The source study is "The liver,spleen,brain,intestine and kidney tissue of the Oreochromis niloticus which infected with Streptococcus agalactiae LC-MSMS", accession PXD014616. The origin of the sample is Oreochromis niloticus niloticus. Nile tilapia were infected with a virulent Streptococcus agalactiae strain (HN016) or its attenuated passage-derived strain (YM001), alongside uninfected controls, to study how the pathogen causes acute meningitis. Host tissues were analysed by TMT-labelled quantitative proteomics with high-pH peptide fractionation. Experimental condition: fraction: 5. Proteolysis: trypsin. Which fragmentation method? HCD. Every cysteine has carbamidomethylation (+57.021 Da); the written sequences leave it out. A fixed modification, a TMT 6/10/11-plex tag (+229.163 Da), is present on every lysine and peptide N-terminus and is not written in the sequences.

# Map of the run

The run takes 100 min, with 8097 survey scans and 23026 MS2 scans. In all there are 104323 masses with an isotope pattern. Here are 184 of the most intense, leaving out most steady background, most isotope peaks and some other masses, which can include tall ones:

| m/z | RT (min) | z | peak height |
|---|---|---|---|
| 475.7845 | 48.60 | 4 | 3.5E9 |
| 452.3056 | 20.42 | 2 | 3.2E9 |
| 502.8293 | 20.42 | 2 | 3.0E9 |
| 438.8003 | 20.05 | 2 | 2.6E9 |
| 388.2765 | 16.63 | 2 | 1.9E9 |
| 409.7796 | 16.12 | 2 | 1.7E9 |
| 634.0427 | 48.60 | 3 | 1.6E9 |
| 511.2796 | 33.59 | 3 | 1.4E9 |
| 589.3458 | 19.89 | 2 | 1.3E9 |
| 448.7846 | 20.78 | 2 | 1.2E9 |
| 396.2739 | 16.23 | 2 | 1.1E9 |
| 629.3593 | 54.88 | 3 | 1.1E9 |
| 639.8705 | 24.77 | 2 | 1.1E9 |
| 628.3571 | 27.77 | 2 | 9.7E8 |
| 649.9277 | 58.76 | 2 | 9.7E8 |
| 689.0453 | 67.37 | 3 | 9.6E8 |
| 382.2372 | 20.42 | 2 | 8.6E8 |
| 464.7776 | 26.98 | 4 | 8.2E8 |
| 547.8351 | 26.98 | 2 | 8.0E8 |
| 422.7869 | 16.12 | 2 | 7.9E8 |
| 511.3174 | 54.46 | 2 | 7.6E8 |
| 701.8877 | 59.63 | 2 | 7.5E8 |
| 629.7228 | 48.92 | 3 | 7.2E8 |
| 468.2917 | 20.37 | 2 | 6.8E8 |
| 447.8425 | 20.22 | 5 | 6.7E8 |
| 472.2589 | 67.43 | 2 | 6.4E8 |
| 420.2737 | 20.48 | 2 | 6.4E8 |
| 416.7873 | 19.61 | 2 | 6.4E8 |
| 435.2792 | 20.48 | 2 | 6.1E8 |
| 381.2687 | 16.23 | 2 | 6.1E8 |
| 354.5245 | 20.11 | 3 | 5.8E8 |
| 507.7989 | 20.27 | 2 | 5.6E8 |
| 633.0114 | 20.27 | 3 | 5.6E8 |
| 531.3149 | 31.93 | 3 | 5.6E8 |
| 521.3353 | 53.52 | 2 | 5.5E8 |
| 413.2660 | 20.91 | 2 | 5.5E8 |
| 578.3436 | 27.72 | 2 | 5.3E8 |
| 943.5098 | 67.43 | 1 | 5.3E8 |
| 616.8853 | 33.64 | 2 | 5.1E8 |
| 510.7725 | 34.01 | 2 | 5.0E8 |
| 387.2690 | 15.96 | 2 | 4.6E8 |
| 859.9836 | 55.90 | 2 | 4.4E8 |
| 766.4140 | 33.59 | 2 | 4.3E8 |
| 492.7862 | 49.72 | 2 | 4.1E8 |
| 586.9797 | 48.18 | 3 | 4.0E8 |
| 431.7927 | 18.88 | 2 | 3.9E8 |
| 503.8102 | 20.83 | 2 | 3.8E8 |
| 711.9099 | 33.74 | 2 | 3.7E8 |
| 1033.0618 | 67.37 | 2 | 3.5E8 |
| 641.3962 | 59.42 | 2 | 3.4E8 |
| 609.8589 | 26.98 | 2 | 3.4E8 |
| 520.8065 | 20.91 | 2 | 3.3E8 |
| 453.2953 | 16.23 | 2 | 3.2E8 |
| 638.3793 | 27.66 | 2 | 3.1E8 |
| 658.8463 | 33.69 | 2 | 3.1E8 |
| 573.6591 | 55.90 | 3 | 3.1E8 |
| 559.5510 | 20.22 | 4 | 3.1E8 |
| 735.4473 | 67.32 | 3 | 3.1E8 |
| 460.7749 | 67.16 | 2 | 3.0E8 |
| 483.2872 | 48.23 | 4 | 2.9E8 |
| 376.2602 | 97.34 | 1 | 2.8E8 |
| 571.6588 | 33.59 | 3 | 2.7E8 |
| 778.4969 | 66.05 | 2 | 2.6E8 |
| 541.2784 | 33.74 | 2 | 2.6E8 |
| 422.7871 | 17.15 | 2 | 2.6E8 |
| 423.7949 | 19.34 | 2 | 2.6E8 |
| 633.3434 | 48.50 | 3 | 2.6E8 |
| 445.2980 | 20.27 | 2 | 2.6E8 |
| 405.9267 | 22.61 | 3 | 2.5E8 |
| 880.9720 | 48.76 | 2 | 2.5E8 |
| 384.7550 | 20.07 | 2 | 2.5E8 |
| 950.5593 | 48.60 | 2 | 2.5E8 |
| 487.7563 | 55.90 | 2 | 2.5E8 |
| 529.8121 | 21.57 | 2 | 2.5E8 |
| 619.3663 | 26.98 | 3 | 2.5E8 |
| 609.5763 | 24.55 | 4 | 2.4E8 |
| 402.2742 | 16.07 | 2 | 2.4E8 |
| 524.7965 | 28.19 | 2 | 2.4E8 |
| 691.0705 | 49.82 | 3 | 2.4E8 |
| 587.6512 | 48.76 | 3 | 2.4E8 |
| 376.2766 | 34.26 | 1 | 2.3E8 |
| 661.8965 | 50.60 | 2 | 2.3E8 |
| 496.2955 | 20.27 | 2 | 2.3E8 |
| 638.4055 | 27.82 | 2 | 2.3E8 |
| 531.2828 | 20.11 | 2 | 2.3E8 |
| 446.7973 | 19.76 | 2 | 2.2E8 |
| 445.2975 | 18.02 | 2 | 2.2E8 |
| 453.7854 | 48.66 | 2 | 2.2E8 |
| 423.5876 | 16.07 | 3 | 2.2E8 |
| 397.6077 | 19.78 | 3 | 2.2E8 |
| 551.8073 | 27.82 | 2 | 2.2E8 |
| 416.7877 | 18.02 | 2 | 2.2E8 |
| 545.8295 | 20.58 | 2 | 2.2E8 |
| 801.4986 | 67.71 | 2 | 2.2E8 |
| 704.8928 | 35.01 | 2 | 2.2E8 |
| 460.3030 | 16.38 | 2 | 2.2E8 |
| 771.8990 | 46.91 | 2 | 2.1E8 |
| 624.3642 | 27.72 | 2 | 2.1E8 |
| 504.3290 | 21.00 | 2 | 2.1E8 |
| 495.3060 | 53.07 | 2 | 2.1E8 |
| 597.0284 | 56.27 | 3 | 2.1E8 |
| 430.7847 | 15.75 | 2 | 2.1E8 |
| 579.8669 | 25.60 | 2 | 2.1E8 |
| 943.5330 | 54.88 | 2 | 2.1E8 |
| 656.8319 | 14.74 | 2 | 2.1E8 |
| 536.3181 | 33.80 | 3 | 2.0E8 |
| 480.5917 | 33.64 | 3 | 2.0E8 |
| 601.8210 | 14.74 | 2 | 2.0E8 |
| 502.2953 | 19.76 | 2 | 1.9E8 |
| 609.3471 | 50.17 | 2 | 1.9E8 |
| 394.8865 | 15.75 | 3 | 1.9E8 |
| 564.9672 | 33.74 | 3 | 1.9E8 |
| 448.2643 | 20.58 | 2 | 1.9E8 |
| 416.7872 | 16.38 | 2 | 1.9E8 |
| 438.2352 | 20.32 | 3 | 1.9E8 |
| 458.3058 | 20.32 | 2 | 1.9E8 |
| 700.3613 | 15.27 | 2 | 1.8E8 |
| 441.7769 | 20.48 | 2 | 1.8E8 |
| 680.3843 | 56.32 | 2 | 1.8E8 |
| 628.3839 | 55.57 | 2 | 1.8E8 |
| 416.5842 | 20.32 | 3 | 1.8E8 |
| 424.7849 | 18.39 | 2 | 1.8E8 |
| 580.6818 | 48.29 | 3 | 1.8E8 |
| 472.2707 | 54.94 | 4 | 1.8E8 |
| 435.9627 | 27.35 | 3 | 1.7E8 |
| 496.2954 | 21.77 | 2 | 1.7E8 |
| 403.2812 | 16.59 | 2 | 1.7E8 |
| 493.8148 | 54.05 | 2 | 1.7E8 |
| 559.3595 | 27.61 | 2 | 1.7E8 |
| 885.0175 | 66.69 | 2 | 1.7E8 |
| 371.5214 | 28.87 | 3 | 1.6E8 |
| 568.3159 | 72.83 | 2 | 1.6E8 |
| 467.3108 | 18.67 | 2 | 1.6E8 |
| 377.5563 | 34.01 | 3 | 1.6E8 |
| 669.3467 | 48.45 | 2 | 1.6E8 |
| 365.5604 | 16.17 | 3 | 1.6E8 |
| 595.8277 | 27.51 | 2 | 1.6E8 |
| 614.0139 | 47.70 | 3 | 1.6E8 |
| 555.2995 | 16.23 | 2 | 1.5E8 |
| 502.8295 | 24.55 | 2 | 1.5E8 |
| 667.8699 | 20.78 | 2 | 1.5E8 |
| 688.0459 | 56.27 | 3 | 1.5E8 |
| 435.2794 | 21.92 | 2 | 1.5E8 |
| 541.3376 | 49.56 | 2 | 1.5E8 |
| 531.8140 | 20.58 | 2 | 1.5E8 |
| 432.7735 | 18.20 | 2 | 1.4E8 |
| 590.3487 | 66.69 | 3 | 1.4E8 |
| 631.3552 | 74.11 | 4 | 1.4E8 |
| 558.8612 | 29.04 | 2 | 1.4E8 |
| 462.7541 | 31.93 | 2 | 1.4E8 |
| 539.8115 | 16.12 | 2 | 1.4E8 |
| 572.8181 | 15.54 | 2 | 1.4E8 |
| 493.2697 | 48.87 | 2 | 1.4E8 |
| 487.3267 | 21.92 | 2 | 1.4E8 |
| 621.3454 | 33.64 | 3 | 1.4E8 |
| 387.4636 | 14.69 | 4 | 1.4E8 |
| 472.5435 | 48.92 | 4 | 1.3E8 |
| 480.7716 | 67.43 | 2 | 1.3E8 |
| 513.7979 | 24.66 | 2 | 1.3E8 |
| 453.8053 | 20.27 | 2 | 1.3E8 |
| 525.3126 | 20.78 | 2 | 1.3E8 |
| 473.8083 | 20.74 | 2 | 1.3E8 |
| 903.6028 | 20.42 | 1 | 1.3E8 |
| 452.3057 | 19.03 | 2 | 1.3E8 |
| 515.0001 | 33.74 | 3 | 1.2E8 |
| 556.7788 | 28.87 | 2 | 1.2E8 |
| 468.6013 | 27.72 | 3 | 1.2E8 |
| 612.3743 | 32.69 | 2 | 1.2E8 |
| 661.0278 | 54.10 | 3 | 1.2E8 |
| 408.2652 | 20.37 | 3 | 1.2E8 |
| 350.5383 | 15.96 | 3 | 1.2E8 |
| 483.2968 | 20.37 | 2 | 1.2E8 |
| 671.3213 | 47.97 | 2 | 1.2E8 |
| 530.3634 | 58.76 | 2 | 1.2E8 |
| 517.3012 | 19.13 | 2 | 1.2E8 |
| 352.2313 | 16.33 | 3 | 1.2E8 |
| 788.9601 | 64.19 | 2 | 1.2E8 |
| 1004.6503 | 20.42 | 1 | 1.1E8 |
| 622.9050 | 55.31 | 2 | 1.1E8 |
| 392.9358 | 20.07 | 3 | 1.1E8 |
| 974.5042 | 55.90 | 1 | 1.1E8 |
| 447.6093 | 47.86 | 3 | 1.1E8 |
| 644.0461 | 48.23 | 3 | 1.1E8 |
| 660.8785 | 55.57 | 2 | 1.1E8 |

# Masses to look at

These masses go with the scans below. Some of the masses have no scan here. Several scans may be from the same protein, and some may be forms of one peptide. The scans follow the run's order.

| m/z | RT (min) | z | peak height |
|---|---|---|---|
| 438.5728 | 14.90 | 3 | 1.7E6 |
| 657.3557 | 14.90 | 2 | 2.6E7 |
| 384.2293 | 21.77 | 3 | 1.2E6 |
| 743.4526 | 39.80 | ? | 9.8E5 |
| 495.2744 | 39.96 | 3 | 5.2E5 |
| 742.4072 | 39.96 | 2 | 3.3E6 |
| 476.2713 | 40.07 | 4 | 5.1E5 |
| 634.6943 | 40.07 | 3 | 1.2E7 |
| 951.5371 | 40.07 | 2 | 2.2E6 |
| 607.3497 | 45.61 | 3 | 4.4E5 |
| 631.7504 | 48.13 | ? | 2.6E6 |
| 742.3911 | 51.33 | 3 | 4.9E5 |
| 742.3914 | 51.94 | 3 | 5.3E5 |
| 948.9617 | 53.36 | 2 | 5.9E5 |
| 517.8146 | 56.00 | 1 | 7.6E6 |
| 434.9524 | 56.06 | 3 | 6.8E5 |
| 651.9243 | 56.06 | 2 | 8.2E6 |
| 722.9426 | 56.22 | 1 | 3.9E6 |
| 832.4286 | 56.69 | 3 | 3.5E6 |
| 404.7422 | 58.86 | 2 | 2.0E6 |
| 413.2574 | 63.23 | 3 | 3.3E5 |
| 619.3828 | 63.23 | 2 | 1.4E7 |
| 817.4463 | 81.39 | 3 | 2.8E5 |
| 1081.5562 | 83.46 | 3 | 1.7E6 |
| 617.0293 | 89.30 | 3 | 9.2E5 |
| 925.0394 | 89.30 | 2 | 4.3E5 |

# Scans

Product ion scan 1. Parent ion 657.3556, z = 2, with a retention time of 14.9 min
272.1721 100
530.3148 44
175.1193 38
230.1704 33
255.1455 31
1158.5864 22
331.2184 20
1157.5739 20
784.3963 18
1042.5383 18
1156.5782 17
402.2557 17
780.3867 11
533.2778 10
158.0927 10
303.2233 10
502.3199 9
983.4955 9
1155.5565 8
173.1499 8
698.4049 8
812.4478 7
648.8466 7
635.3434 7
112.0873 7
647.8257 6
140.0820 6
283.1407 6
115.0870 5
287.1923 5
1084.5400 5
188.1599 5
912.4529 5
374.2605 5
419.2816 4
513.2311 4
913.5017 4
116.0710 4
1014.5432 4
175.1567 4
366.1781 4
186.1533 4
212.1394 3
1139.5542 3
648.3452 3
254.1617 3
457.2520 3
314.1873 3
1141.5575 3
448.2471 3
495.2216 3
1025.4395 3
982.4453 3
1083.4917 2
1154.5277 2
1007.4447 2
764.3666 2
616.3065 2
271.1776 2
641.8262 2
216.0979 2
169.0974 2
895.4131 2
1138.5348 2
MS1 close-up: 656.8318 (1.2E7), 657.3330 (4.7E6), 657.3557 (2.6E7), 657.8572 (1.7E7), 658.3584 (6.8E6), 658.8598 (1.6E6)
Leading candidate: TAQPANTEPR (secure, 99%)
Fragment assignments:
112.0873 R-NH3 immonium
158.0927 y1-NH3
169.0974 int(PA)
175.1193 y1
216.0979 int(NT)
230.1704 whole tag
254.1617 y2-H2O
255.1455 y2-NH3
272.1721 y2
283.1407 int(PAN)
303.2233 a1
331.2184 b1
374.2605 a2
402.2557 b2
502.3199 a3
513.2311 int(PANTE)
530.3148 b3
616.3065 y5
648.3452 prec-H2O^2
648.8466 prec-NH3^2
698.4049 b5
784.3963 y7
812.4478 b6
912.4529 y8
913.5017 b7
983.4955 y9
1014.5432 a8
1042.5383 b8
Probable co-eluting peptide: TSDSSGSSSIR, 2+, precursor 656.83. Ions: b3 533.2778, b6 764.3666, y8 780.3867, y9 895.4131, y10 982.4453

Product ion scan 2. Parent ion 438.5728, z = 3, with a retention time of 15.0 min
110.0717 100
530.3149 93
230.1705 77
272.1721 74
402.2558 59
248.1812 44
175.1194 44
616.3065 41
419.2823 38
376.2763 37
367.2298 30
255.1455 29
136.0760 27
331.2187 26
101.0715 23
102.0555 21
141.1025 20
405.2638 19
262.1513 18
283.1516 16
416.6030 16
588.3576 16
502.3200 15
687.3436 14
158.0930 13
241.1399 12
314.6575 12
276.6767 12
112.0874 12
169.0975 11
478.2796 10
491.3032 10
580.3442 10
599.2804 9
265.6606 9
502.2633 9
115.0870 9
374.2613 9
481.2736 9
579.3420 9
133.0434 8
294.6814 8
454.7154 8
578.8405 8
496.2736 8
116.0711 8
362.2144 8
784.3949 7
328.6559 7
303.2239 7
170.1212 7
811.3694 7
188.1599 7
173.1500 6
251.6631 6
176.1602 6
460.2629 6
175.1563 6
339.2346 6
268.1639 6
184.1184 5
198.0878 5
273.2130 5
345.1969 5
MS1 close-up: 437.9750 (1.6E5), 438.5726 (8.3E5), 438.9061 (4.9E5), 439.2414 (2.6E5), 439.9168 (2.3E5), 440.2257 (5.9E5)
Same neutral mass as scan 1, in a different charge state and at about the same time. Shared peaks include that scan's b1, b2, b3, y1, y2, y5 and y7.
Leading candidate: TAQPANTEPR (secure, 99%)
Fragment assignments:
101.0715 Q immonium
102.0555 E immonium
112.0874 R-NH3 immonium
158.0930 y1-NH3
175.1194 y1
230.1705 whole tag
255.1455 y2-NH3
272.1721 y2
303.2239 a1
331.2187 b1
374.2613 a2
402.2558 b2
502.2633 y4
502.3200 a3
530.3149 b3
599.2804 y5-NH3
616.3065 y5
687.3436 y6
784.3949 y7

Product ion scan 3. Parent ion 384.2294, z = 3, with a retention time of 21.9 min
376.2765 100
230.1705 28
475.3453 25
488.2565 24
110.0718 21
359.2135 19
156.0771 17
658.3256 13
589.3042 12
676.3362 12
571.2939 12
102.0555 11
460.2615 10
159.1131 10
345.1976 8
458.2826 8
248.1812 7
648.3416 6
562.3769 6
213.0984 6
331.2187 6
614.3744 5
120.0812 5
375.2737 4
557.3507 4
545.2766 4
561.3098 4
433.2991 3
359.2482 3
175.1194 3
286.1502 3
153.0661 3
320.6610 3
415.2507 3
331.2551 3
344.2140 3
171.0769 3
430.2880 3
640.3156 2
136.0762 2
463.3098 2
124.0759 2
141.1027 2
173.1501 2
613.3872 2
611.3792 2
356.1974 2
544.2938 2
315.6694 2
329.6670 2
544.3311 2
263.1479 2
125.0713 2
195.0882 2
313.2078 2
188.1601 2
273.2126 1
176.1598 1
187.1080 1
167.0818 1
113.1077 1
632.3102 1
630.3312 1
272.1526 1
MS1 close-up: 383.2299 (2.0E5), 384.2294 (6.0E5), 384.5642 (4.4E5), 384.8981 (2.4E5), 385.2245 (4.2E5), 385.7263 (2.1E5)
Leading candidate: unknown

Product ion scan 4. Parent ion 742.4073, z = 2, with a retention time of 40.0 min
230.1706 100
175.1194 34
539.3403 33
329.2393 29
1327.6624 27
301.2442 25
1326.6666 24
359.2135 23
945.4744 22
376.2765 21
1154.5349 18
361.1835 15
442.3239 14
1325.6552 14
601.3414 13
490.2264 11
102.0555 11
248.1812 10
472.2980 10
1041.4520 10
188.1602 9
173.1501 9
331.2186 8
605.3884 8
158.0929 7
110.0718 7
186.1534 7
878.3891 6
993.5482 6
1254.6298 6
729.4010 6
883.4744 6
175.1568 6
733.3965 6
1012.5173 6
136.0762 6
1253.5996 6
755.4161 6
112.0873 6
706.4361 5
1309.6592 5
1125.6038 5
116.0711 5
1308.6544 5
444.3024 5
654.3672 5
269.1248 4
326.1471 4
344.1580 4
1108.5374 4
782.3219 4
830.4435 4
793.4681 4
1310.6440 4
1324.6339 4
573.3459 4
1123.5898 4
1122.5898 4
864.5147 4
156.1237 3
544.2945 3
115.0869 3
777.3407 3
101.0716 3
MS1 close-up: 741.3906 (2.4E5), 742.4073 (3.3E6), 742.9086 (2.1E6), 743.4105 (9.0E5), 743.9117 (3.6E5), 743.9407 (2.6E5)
Leading candidate: ELEQTDYK (secure, 99%)
Fragment assignments:
101.0716 Q immonium
102.0555 E immonium
136.0762 Y immonium
230.1706 whole tag
331.2186 a1
359.2135 b1
376.2765 y1
444.3024 a2
472.2980 b2
539.3403 y2
573.3459 a3
601.3414 b3
654.3672 y3
729.4010 b4
733.3965 prec-H2O^2
755.4161 y4
830.4435 b5
883.4744 y5
945.4744 b6
1012.5173 y6
1108.5374 b7
1125.6038 y7
Probable co-eluting peptide: VLYTSAEEGER, 2+, precursor 741.89. Ions: y1 175.1194, y3 361.1835, b2 442.3239, y4 490.2264, b3 605.3884, b4 706.4361, y7 777.3407, b5 793.4681, y8 878.3891, b7 993.5482, y9 1041.4520, b8 1122.5898, y10 1154.5349, b10 1308.6544

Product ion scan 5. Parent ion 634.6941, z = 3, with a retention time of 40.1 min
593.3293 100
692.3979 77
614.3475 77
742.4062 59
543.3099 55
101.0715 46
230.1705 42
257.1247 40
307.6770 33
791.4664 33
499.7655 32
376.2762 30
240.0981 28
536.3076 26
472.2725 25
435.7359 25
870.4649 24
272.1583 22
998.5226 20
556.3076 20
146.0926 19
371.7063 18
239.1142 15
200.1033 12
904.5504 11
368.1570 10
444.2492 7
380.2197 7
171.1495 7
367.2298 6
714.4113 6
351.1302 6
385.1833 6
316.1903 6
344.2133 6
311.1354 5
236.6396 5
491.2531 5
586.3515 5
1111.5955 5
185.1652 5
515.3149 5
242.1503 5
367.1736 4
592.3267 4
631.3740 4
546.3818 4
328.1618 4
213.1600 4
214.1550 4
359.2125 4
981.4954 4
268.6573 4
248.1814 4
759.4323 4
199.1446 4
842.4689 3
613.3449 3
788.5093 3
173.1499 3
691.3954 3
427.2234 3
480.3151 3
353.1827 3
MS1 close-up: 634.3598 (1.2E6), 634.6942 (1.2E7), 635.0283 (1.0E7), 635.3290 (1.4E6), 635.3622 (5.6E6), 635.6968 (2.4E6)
Leading candidate: NQAAQQQLVVGCK (secure, 99%)
Fragment assignments:
101.0715 Q immonium
171.1495 int(VV-CO)
185.1652 int(LV-CO)
199.1446 int(VV)
200.1033 int(QA)
213.1600 int(LV)
214.1550 int(QL-CO)
230.1705 whole tag
242.1503 int(QL)
257.1247 int(QQ)
268.6573 y2^2
328.1618 int(AQQ)
344.2133 b1
376.2762 y1
385.1833 int(QQQ)
472.2725 b2
515.3149 a3
536.3076 y2
543.3099 b3
586.3515 a4
593.3293 y3
614.3475 b4
692.3979 y4
714.4113 a5
742.4062 b5
791.4664 y5
842.4689 a6
870.4649 b6
904.5504 y6
981.4954 b7-NH3
998.5226 b7

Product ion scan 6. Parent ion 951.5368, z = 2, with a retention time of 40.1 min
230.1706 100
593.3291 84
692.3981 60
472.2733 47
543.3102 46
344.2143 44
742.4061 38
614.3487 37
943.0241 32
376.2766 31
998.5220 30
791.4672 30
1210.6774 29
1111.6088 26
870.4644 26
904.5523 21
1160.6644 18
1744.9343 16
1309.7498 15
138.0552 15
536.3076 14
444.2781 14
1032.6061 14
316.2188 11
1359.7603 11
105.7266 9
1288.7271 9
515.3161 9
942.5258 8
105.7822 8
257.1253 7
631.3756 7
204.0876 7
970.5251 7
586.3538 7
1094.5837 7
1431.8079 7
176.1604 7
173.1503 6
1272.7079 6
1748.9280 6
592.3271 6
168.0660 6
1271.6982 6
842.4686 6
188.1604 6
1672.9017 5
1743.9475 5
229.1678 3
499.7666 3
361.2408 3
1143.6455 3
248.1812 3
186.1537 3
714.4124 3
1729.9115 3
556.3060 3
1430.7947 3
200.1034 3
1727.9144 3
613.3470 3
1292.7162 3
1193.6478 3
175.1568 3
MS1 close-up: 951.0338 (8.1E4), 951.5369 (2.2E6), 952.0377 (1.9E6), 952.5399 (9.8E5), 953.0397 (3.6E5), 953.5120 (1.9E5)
Same neutral mass as scan 5, at another charge and at about the same time. The peaks in common include that scan's b6, b7, y1, y2, y3, y4, y5 and y6.
Leading candidate: NQAAQQQLVVGCK (secure, 99%)
Fragment assignments:
200.1034 int(QA)
230.1706 whole tag
257.1253 int(QQ)
316.2188 a1
344.2143 b1
376.2766 y1
444.2781 a2
472.2733 b2
515.3161 a3
536.3076 y2
543.3102 b3
586.3538 a4
593.3291 y3
614.3487 b4
692.3981 y4
714.4124 a5
742.4061 b5
791.4672 y5
842.4686 a6
870.4644 b6
904.5523 y6
942.5258 prec-H2O^2
943.0241 prec-NH3^2
970.5251 a7
998.5220 b7
1032.6061 y7
1094.5837 b8-NH3
1111.6088 b8
1143.6455 y8-NH3
1160.6644 y8
1193.6478 b9-NH3
1210.6774 b9
1271.6982 y9-NH3
1272.7079 y9-NH3+i
1288.7271 y9
1292.7162 b10-NH3
1309.7498 b10
1359.7603 y10
1430.7947 y11

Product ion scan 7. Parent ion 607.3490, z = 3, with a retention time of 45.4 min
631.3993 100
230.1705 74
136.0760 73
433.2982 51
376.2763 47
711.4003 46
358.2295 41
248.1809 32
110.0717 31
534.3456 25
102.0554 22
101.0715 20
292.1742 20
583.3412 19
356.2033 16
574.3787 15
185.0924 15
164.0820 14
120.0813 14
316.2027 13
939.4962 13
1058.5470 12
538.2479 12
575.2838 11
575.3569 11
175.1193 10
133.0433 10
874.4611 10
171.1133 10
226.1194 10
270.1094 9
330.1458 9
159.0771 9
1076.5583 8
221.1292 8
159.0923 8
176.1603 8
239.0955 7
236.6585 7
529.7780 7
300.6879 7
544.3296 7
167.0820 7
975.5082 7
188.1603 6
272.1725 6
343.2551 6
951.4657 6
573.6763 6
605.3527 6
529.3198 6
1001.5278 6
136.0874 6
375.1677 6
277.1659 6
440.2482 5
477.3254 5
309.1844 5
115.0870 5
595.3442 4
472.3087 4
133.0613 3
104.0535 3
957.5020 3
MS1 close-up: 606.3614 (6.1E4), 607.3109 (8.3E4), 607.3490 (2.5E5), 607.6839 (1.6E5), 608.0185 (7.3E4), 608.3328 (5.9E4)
Leading candidate: QPQQYTTIPTGK (secure, 99%)
Fragment assignments:
101.0715 Q immonium
136.0760 Y immonium
159.0771 int(TG)
226.1194 int(PQ)
230.1705 whole tag
316.2027 y4^2
358.2295 b1
376.2763 y1
433.2982 y2
534.3456 y3
583.3412 b3
631.3993 y4
711.4003 b4
874.4611 b5
957.5020 b6-H2O
975.5082 b6
1058.5470 b7-H2O
1076.5583 b7

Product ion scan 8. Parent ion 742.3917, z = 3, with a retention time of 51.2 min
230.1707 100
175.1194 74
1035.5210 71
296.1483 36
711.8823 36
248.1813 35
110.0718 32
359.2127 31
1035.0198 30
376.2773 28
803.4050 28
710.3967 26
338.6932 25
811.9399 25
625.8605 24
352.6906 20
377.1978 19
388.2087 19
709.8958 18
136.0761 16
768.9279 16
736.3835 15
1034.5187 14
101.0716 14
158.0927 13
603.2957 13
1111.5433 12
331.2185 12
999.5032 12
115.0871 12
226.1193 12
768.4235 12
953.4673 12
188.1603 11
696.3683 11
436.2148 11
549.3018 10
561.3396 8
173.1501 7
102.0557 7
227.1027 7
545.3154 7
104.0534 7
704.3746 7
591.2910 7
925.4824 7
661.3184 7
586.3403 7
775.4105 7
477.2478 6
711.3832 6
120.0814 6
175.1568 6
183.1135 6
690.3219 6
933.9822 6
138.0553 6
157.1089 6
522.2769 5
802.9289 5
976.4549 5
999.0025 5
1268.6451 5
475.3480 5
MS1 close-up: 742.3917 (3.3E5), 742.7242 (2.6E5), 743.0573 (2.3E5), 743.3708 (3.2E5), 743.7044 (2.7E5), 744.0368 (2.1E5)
Leading candidate: EYLKEEGDLSPEAMR (secure, 99%)
Fragment assignments:
102.0557 E immonium
104.0534 M immonium
136.0761 Y immonium
157.1089 y1-H2O
158.0927 y1-NH3
175.1194 y1
230.1707 whole tag
331.2185 a1
359.2127 b1
377.1978 y3
522.2769 b2
561.3396 b5^2
603.2957 y5
625.8605 b6^2
690.3219 y6
711.8823 b8^2
736.3835 prec-H2O^3
768.4235 b9^2
768.9279 b9^2+i
802.9289 b10-H2O^2
803.4050 y7
811.9399 b10^2
933.9822 y14^2

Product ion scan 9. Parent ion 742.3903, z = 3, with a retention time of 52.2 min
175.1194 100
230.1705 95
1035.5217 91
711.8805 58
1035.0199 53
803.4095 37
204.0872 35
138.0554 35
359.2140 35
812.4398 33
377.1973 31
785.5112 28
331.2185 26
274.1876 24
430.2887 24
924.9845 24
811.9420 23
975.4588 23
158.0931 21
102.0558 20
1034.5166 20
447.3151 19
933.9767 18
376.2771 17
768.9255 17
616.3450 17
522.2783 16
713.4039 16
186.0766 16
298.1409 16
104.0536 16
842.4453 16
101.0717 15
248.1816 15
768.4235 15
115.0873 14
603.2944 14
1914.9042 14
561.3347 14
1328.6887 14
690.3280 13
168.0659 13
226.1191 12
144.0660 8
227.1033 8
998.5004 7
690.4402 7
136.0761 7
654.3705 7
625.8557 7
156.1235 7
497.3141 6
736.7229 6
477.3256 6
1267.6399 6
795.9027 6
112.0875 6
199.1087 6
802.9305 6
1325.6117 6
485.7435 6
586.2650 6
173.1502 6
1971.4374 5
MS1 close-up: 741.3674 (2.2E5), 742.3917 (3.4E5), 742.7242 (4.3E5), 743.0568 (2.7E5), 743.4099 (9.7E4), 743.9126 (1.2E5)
The same precursor as scan 8. The peaks in common include scan 8's b9^2, b10^2, y1, y3, y5, y6, y7 and y14^2.
Leading candidate: EYLKEEGDLSPEAMR (secure, 99%)
Fragment assignments:
102.0558 E immonium
104.0536 M immonium
112.0875 R-NH3 immonium
136.0761 Y immonium
158.0931 y1-NH3
175.1194 y1
199.1087 int(PE-CO)
227.1033 int(PE)
230.1705 whole tag
298.1409 int(PEA)
331.2185 a1
359.2140 b1
377.1973 y3
522.2783 b2
561.3347 b5^2
586.2650 y5-NH3
603.2944 y5
625.8557 b6^2
654.3705 b7^2
690.3280 y6
711.8805 b8^2
736.7229 prec-NH3^3
768.4235 b9^2
768.9255 b9^2+i
795.9027 y12^2
802.9305 b10-H2O^2
803.4095 y7
811.9420 b10^2
812.4398 b10^2+i
924.9845 b12^2
933.9767 y14^2
975.4588 y9

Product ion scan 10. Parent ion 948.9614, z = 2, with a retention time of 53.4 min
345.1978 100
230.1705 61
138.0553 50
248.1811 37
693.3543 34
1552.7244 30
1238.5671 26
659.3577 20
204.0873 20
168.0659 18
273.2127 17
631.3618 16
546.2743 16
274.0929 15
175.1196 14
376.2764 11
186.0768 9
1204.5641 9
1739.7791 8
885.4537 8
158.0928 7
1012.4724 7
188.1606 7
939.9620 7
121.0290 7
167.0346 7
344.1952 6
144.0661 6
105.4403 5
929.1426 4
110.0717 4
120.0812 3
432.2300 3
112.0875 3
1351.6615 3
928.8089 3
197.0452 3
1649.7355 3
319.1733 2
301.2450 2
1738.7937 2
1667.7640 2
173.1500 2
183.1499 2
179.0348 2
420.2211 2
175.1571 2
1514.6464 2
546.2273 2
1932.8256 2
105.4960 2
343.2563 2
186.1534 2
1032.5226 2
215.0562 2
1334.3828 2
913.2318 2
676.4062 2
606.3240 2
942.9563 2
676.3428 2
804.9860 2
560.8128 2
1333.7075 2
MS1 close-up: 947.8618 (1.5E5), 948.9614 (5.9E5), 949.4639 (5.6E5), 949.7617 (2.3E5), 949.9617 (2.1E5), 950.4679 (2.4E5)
Leading candidate: N(deam)SNLPEFGDSVSTGSR (secure, 99%)
Fragment assignments:
112.0875 R-NH3 immonium
120.0812 F immonium
158.0928 y1-NH3
175.1196 y1
230.1705 whole tag
319.1733 y3
345.1978 b1
420.2211 y4
432.2300 b2
546.2743 b3
606.3240 y6
631.3618 a4
659.3577 b4
693.3543 y7
885.4537 b6
939.9620 prec-H2O^2
1012.4724 y10
1032.5226 b7
1204.5641 b9
1238.5671 y12
1351.6615 y13
1552.7244 y15

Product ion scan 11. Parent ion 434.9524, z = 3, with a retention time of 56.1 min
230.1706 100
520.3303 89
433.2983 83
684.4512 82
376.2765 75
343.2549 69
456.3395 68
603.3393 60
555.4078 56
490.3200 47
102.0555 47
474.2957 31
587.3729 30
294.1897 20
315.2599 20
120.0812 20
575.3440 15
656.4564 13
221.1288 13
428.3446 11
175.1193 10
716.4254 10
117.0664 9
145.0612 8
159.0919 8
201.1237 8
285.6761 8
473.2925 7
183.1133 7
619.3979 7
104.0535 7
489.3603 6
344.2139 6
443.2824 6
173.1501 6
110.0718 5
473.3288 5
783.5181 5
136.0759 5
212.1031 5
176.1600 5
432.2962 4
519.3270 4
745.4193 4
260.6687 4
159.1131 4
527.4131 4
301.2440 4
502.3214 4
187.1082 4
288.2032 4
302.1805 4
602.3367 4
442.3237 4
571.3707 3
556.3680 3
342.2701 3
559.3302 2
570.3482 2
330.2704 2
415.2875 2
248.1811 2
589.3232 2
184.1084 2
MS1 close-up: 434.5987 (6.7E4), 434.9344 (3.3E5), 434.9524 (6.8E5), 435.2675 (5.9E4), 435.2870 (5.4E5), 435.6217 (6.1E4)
Leading candidate: LIVEVSGK (secure, 99%)
Fragment assignments:
102.0555 E immonium
117.0664 int(SG-CO)
145.0612 int(SG)
159.1131 int(VS-CO)
187.1082 int(VS)
230.1706 whole tag
260.6687 y3^2
315.2599 a1
343.2549 b1
376.2765 y1
415.2875 y2-H2O
428.3446 a2
433.2983 y2
456.3395 b2
502.3214 y3-H2O
520.3303 y3
527.4131 a3
555.4078 b3
619.3979 y4
656.4564 a4
684.4512 b4
783.5181 b5

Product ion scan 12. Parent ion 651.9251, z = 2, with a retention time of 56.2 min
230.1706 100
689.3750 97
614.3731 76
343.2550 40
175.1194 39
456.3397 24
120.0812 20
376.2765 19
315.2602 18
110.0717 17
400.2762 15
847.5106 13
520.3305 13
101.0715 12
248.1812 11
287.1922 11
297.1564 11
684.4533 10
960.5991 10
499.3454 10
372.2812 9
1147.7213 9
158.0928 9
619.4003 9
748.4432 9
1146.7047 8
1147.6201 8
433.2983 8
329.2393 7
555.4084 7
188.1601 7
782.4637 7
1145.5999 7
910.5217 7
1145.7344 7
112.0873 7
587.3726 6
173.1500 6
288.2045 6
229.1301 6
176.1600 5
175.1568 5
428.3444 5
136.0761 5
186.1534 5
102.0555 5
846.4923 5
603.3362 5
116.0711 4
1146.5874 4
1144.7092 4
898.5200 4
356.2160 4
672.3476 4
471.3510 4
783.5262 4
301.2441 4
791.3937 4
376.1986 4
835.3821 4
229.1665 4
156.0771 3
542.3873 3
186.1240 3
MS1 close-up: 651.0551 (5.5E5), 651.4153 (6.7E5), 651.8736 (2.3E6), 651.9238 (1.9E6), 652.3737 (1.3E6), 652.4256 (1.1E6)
Same neutral mass as scan 11, in a different charge state and at about the same time. The peaks in common include scan 11's b2, b3, b4, b5, y1, y2, y3 and y4.
Leading candidate: LIVEVSGK (secure, 99%)
Fragment assignments:
102.0555 E immonium
230.1706 whole tag
315.2602 a1
343.2550 b1
376.2765 y1
428.3444 a2
433.2983 y2
456.3397 b2
520.3305 y3
555.4084 b3
619.4003 y4
684.4533 b4
748.4432 y5
783.5262 b5
847.5106 y6
960.5991 y7
Probable co-eluting peptide: GLVDPAQFAR, 2+, precursor 651.87. Ions: y1 175.1194, b2 400.2762, b3 499.3454, b4 614.3731, y6 689.3750, b6 782.4637, b7 910.5217

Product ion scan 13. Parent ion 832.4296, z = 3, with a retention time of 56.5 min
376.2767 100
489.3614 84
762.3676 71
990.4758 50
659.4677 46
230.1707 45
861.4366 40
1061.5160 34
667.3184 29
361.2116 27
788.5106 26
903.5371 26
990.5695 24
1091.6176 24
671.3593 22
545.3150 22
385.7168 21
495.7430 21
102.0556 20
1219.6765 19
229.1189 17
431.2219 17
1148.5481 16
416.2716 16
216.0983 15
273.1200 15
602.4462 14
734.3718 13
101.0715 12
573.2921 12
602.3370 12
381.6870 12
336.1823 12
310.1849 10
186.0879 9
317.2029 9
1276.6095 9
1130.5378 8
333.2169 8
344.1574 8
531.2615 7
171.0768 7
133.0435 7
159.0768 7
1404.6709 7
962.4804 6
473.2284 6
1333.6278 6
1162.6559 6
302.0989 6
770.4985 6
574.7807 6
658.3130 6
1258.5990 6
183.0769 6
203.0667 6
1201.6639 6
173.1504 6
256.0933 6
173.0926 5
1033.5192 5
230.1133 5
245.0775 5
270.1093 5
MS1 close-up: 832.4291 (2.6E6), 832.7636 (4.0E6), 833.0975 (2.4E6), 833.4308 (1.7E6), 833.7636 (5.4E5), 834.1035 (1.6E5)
Leading candidate: SVEGCVEASQGATSDEGLLK (secure, 99%)
Fragment assignments:
101.0715 Q immonium
102.0556 E immonium
133.0435 C(cam) immonium
159.0768 int(AS)
173.0926 int(AT)
186.0879 int(QG)
203.0667 int(SD)
216.0983 int(SQ)
229.1189 int(VE)
230.1133 int(GAT)
230.1707 whole tag
245.0775 int(DE)
273.1200 int(SQG)
302.0989 int(DEG)
317.2029 b1
344.1574 int(ASQG)
376.2767 y1
416.2716 b2
489.3614 y2
545.3150 b3
602.3370 b4
602.4462 y3
659.4677 y4
734.3718 a5
762.3676 b5
770.4985 y5-H2O
788.5106 y5
861.4366 b6
903.5371 y6
962.4804 a7
990.4758 b7
990.5695 y7
1033.5192 a8
1061.5160 b8
1091.6176 y8
1130.5378 b9-H2O
1148.5481 b9
1162.6559 y9
1201.6639 y10-H2O
1219.6765 y10
1258.5990 b10-H2O
1276.6095 b10
1333.6278 b11
1404.6709 b12

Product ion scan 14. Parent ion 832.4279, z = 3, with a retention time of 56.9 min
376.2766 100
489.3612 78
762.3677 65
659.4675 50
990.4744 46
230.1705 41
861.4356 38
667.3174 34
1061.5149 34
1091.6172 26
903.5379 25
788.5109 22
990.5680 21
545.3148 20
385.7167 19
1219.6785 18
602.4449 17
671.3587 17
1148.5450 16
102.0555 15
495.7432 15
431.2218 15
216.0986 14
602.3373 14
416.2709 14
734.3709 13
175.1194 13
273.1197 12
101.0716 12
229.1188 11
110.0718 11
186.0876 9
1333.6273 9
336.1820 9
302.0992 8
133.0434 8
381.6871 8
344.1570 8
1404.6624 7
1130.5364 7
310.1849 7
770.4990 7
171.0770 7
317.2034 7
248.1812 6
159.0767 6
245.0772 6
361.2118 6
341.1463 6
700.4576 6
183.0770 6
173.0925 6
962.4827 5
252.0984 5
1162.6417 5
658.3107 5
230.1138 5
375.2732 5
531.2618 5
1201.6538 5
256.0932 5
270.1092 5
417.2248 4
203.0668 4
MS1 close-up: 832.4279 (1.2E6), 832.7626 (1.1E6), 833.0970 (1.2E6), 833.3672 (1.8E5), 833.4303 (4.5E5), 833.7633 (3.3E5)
The same precursor as scan 13 and at about the same time. The peaks in common include that scan's y2, y3, y4, y5, y6, y7, y8 and y10.
Leading candidate: SVEGCVEASQGATSDEGLLK (secure, 99%)
Fragment assignments:
101.0716 Q immonium
102.0555 E immonium
133.0434 C(cam) immonium
159.0767 int(AS)
173.0925 int(AT)
186.0876 int(QG)
203.0668 int(SD)
216.0986 int(SQ)
229.1188 int(VE)
230.1138 int(GAT)
230.1705 whole tag
245.0772 int(DE)
273.1197 int(SQG)
302.0992 int(DEG)
317.2034 b1
344.1570 int(ASQG)
376.2766 y1
416.2709 b2
489.3612 y2
545.3148 b3
602.3373 b4
602.4449 y3
659.4675 y4
734.3709 a5
762.3677 b5
770.4990 y5-H2O
788.5109 y5
861.4356 b6
903.5379 y6
962.4827 a7
990.4744 b7
990.5680 y7
1061.5149 b8
1091.6172 y8
1130.5364 b9-H2O
1148.5450 b9
1219.6785 y10
1333.6273 b11
1404.6624 b12

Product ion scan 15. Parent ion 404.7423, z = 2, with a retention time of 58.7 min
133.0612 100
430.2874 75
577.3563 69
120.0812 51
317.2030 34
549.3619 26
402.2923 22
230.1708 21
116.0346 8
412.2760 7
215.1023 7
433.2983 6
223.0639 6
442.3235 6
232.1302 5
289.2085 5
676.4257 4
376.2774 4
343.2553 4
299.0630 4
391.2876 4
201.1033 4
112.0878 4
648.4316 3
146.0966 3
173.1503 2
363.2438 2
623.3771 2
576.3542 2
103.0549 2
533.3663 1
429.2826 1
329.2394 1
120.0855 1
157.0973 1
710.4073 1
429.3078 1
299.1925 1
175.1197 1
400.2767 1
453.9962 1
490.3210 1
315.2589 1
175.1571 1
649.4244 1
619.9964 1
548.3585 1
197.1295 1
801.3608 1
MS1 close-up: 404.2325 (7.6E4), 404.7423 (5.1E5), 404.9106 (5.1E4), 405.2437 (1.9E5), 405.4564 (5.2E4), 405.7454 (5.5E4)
Leading candidate: no reliable match

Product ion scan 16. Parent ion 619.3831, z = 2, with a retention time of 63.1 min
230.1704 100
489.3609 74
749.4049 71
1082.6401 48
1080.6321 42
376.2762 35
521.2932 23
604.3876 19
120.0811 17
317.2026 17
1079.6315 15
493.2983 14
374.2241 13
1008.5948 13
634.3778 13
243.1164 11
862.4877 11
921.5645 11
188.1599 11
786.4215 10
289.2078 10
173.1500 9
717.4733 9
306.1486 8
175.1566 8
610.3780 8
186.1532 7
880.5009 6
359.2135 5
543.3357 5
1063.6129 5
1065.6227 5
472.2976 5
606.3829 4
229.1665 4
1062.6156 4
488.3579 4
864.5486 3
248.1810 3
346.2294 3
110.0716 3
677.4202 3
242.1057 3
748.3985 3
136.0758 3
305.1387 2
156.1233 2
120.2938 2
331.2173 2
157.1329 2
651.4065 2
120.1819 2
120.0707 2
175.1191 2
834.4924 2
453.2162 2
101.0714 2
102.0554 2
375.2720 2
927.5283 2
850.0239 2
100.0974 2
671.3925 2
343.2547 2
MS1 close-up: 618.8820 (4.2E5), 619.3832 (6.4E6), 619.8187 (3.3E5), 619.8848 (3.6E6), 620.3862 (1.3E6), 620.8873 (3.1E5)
Leading candidate: SGFLDLK (probable, 95%)
Fragment assignments:
120.0811 F immonium
230.1704 whole tag
289.2078 a1
317.2026 b1
346.2294 a2
374.2241 b2
376.2762 y1
489.3609 y2
493.2983 a3
521.2932 b3
604.3876 y3
606.3829 a4
610.3780 prec-H2O^2
634.3778 b4
717.4733 y4
749.4049 b5
834.4924 a6
862.4877 b6
864.5486 y5
921.5645 y6

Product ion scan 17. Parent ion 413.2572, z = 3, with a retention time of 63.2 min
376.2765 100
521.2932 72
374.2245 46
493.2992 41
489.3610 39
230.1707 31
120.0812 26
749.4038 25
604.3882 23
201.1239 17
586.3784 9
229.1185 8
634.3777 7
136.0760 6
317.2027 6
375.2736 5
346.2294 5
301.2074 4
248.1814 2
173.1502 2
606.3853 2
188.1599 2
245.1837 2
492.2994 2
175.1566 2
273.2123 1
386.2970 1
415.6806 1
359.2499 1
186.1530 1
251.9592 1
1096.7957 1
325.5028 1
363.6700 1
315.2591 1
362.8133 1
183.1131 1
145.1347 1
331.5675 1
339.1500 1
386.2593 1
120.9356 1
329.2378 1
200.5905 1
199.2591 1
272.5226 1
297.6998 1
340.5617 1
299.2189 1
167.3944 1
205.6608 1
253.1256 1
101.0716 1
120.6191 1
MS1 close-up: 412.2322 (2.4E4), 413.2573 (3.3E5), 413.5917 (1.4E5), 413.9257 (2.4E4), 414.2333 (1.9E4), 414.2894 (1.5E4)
Same neutral mass as scan 16, in a different charge state and at about the same time. Recurring here: scan 16's b1, b2, b3, b4, b5, y1, y2 and y3.
Leading candidate: SGFLDLK (probable, 90%)
Fragment assignments:
120.0812 F immonium
201.1239 int(LD-CO)
229.1185 int(LD)
230.1707 whole tag
245.1837 y2^2
317.2027 b1
346.2294 a2
359.2499 y1-NH3
374.2245 b2
376.2765 y1
489.3610 y2
493.2992 a3
521.2932 b3
586.3784 y3-H2O
604.3882 y3
606.3853 a4
634.3777 b4
749.4038 b5

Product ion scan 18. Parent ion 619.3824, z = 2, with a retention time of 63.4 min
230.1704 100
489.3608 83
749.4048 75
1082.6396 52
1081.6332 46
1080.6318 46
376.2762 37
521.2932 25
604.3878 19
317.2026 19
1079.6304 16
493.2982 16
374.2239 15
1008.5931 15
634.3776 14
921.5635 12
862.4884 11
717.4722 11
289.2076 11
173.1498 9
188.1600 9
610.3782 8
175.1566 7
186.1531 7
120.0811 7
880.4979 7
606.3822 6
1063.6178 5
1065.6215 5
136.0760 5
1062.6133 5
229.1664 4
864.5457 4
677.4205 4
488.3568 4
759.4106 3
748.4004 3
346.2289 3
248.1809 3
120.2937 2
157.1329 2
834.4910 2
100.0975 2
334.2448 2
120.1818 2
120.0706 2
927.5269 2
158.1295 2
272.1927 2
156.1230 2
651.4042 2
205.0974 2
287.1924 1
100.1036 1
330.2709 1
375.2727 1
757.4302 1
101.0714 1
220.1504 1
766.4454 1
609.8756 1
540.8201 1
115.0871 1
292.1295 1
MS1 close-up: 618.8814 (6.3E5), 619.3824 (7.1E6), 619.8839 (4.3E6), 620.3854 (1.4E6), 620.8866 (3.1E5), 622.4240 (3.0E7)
Same neutral mass as scan 17, in a different charge state and at about the same time. Recurring here: scan 17's b1, b2, b3, b4, b5, y1, y2 and y3.
Leading candidate: SGFLDLK (probable, 95%)
Fragment assignments:
120.0811 F immonium
205.0974 int(GF)
230.1704 whole tag
289.2076 a1
317.2026 b1
346.2289 a2
374.2239 b2
376.2762 y1
489.3608 y2
493.2982 a3
521.2932 b3
604.3878 y3
606.3822 a4
610.3782 prec-H2O^2
634.3776 b4
717.4722 y4
749.4048 b5
834.4910 a6
862.4884 b6
864.5457 y5
921.5635 y6

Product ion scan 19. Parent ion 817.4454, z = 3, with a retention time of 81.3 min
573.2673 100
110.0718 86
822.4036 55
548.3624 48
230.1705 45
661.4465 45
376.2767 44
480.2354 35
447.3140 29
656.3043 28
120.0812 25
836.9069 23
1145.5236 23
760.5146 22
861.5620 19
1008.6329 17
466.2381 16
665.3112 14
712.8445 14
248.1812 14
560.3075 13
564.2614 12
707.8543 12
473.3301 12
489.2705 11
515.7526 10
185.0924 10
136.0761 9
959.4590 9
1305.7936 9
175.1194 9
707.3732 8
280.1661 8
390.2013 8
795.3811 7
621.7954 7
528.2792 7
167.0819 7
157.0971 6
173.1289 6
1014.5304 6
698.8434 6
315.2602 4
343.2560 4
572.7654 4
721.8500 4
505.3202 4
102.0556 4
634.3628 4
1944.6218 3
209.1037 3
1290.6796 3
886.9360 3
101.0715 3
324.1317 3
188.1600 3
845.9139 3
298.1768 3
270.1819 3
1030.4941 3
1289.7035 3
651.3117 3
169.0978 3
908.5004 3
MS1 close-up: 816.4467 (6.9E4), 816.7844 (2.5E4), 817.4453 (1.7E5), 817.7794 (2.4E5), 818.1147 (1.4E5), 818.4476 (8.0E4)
Leading candidate: CVAFDHADPSIFTVLTAK (secure, 99%)
Fragment assignments:
110.0718 H immonium
120.0812 F immonium
157.0971 int(PS-CO)
167.0819 int(PS-H2O)
185.0924 int(PS)
209.1037 int(HA)
230.1705 whole tag
280.1661 int(PSI-H2O)
298.1768 int(PSI)
324.1317 int(DHA)
376.2767 y1
390.2013 b1
447.3140 y2
480.2354 b6^2
489.2705 b2
515.7526 b7^2
548.3624 y3
560.3075 b3
564.2614 b8-H2O^2
573.2673 b8^2
621.7954 b9^2
656.3043 b10-H2O^2
661.4465 y4
665.3112 b10^2
707.3732 b4
712.8445 b11-H2O^2
721.8500 b11^2
760.5146 y5
795.3811 b12^2
822.4036 b5
836.9069 b13-H2O^2
845.9139 b13^2
861.5620 y6
959.4590 b6
1008.6329 y7
1030.4941 b7
1145.5236 b8
1305.7936 y10

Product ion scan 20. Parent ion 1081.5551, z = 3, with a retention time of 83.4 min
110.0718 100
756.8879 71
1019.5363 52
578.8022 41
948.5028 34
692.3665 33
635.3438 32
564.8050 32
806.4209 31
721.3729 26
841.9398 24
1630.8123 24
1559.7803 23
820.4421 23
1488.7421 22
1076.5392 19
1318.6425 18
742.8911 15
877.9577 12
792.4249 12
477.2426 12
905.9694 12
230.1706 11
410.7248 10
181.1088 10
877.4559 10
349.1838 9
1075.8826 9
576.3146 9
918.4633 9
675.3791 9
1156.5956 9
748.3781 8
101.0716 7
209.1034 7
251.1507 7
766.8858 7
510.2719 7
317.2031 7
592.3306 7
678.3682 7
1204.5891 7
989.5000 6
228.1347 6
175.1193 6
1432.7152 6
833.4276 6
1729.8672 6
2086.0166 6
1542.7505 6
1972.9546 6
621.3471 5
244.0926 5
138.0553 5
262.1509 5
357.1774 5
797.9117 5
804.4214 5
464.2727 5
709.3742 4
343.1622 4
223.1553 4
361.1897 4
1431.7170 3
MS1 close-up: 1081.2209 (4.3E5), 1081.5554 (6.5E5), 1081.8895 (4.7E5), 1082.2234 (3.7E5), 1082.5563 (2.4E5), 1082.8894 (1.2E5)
Leading candidate: SFQEVQAHLNEVAAGLNQSANEVVQSSR via the M+1 peak (secure, 99%)
Fragment assignments:
101.0716 Q immonium
110.0718 H immonium
175.1193 y1
181.1088 int(AH-CO)
209.1034 int(AH)
223.1553 int(HL-CO)
228.1347 int(VQ)
230.1706 whole tag
244.0926 int(NE)
251.1507 int(HL)
262.1509 y2
317.2031 b1
343.1622 int(NEV)
349.1838 y3
357.1774 int(QEV)
464.2727 b2
477.2426 y4
576.3146 y5
578.8022 b8^2
592.3306 b3
635.3438 b9^2
675.3791 y6
692.3665 b10^2
721.3729 b4
748.3781 b11-NH3^2
756.8879 b11^2
797.9117 b12-NH3^2
804.4214 y7
806.4209 b12^2
820.4421 b5
833.4276 b13-NH3^2
841.9398 b13^2
877.4559 b14^2
877.9577 b14^2+i
905.9694 b15^2
918.4633 y8
948.5028 b6
989.5000 y9
1019.5363 b7
1076.5392 y10
1156.5956 b8
1204.5891 y11
1318.6425 y12
1431.7170 y13
1432.7152 y13+i
1488.7421 y14
1542.7505 y15-NH3
1559.7803 y15
1630.8123 y16
1972.9546 y19

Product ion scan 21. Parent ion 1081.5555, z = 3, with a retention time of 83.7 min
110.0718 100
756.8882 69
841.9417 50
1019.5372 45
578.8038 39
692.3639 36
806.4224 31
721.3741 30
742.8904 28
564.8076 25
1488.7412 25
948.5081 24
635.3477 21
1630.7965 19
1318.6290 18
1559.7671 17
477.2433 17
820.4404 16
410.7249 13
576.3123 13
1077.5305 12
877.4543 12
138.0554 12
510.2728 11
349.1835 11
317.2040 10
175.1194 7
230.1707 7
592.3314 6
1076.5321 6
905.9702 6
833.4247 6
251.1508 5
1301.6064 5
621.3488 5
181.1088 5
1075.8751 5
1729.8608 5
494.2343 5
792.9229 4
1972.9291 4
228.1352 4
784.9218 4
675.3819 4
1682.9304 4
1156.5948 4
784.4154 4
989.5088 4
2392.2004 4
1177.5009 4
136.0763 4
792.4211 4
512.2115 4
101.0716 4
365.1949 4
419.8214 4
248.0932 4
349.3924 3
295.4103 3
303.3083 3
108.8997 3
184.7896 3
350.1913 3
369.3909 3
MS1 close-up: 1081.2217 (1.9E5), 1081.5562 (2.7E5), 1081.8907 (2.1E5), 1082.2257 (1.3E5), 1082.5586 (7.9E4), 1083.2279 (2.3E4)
Leading candidate: SFQEVQAHLNEVAAGLNQSANEVVQSSR via the M+1 peak (secure, 99%)
Fragment assignments:
101.0716 Q immonium
110.0718 H immonium
175.1194 y1
228.1352 int(VQ)
230.1707 whole tag
251.1508 int(HL)
317.2040 b1
349.1835 y3
365.1949 int(HLN)
477.2433 y4
494.2343 int(HLNE)
576.3123 y5
578.8038 b8^2
592.3314 b3
635.3477 b9^2
675.3819 y6
692.3639 b10^2
721.3741 b4
756.8882 b11^2
806.4224 b12^2
820.4404 b5
833.4247 b13-NH3^2
841.9417 b13^2
877.4543 b14^2
905.9702 b15^2
948.5081 b6
989.5088 y9
1019.5372 b7
1076.5321 y10
1077.5305 y10+i
1156.5948 b8
1301.6064 y12-NH3
1318.6290 y12
1488.7412 y14
1559.7671 y15
1630.7965 y16
1729.8608 y17

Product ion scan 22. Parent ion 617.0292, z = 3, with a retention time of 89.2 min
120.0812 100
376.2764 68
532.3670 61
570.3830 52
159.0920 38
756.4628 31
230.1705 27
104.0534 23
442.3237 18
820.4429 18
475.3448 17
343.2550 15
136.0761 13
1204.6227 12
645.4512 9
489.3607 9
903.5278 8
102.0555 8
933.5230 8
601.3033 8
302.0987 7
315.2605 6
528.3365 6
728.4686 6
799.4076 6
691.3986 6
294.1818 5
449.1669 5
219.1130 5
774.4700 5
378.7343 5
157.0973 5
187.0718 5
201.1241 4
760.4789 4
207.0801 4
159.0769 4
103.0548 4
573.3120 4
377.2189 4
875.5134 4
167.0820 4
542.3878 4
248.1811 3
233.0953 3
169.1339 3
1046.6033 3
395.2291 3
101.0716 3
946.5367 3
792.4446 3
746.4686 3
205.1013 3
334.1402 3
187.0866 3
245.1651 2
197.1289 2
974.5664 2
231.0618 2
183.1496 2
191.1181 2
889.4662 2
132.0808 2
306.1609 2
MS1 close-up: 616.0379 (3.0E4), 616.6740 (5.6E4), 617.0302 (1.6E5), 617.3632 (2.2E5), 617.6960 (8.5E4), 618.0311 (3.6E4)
Leading candidate: IVQWFADDLGVK (secure, 99%)
Fragment assignments:
101.0716 Q immonium
120.0812 F immonium
157.0973 int(GV)
159.0769 int(AD-CO)
159.0920 W immonium
187.0718 int(AD)
191.1181 int(FA-CO)
219.1130 int(FA)
230.1705 whole tag
231.0618 int(DD)
302.0987 int(ADD)
315.2605 a1
334.1402 int(FAD)
343.2550 b1
376.2764 y1
442.3237 b2
449.1669 int(FADD)
475.3448 y2
532.3670 y3
542.3878 a3
570.3830 b3
645.4512 y4
728.4686 a4
756.4628 b4
760.4789 y5
875.5134 y6
903.5278 b5
946.5367 y7
974.5664 b6
1204.6227 b8

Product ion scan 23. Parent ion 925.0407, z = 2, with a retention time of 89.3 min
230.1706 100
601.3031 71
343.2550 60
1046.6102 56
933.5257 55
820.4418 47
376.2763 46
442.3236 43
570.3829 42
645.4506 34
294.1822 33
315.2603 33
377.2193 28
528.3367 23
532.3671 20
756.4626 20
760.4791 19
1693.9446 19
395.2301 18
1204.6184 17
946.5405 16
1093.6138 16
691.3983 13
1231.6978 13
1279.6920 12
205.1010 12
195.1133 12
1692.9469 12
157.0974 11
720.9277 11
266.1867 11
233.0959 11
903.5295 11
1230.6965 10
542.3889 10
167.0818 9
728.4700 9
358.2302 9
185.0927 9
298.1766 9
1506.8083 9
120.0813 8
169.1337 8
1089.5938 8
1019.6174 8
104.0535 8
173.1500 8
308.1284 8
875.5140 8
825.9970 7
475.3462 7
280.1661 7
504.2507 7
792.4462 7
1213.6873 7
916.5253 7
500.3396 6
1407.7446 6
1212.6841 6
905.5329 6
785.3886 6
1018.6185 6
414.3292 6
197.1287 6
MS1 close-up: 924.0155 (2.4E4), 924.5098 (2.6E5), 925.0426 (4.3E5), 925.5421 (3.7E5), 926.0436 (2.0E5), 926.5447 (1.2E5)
Same neutral mass as scan 22, in a different charge state and at about the same time. Recurring here: that scan's b5, b8, y1, y2, y3, y4, y5 and y7.
Leading candidate: IVQWFADDLGVK (secure, 99%)
Fragment assignments:
120.0813 F immonium
230.1706 whole tag
315.2603 a1
343.2550 b1
376.2763 y1
414.3292 a2
442.3236 b2
475.3462 y2
532.3671 y3
542.3889 a3
570.3829 b3
645.4506 y4
728.4700 a4
756.4626 b4
760.4791 y5
903.5295 b5
916.5253 prec-NH3^2
946.5405 y7
1089.5938 b7
1093.6138 y8
1204.6184 b8
1279.6920 y9
1407.7446 y10
1506.8083 y11

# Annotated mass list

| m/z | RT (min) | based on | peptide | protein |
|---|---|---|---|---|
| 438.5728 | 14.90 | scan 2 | TAQPANTEPR | TLN1 |
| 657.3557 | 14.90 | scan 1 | TAQPANTEPR | TLN1 |
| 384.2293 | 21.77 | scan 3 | unlabelled | - |
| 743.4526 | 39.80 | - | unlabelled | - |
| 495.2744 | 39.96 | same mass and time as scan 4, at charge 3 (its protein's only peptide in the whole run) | ELEQTDYK | MYD88 (rests on one peptide) |
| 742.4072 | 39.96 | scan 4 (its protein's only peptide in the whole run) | ELEQTDYK | MYD88 (rests on one peptide) |
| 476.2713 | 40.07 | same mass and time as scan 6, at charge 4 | NQAAQQQLVVGCK | TLN1 |
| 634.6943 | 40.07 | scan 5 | NQAAQQQLVVGCK | TLN1 |
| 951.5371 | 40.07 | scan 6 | NQAAQQQLVVGCK | TLN1 |
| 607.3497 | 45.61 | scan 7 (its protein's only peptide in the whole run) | QPQQYTTIPTGK | si:ch211-198a12.6 (rests on one peptide) |
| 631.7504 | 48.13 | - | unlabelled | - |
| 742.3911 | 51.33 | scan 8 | EYLKEEGDLSPEAMR | Amine oxidase (I3KDE9) |
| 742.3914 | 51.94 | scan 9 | EYLKEEGDLSPEAMR | Amine oxidase (I3KDE9) |
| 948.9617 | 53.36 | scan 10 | N(deam)SNLPEFGDSVSTGSR | TLN1 |
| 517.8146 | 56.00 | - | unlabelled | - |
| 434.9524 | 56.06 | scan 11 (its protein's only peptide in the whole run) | LIVEVSGK | f13a1b (rests on one peptide) |
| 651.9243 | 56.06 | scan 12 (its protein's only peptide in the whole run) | LIVEVSGK | f13a1b (rests on one peptide) |
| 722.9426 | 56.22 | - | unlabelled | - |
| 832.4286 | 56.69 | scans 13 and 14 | SVEGCVEASQGATSDEGLLK | TLN1 |
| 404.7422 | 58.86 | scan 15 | unlabelled | - |
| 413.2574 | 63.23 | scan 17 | SGFLDLK | TLN1 |
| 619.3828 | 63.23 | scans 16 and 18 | SGFLDLK | TLN1 |
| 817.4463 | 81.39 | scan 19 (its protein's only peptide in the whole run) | CVAFDHADPSIFTVLTAK | HGD (rests on one peptide) |
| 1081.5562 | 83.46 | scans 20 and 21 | SFQEVQAHLNEVAAGLNQSANEVVQSSR via the M+1 peak | TLN1 |
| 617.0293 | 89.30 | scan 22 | IVQWFADDLGVK | Amine oxidase (I3KDE9) |
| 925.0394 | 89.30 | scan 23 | IVQWFADDLGVK | Amine oxidase (I3KDE9) |

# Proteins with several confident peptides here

- Scans 1, 2, 5, 6, 10, 13, 14, 16, 17, 18, 20 and 21: 6 peptides of Talin 1 (TLN1, I3K0F0). These scans cover residues 257-263, 625-634, 757-776, 955-967, 1244-1271 and 1424-1439 of its 2550 residues.
- Scans 8, 9, 22 and 23: 2 peptides of Amine oxidase (LOC100703315, I3KDE9). These scans cover residues 122-133 and 212-226 of its 525 residues.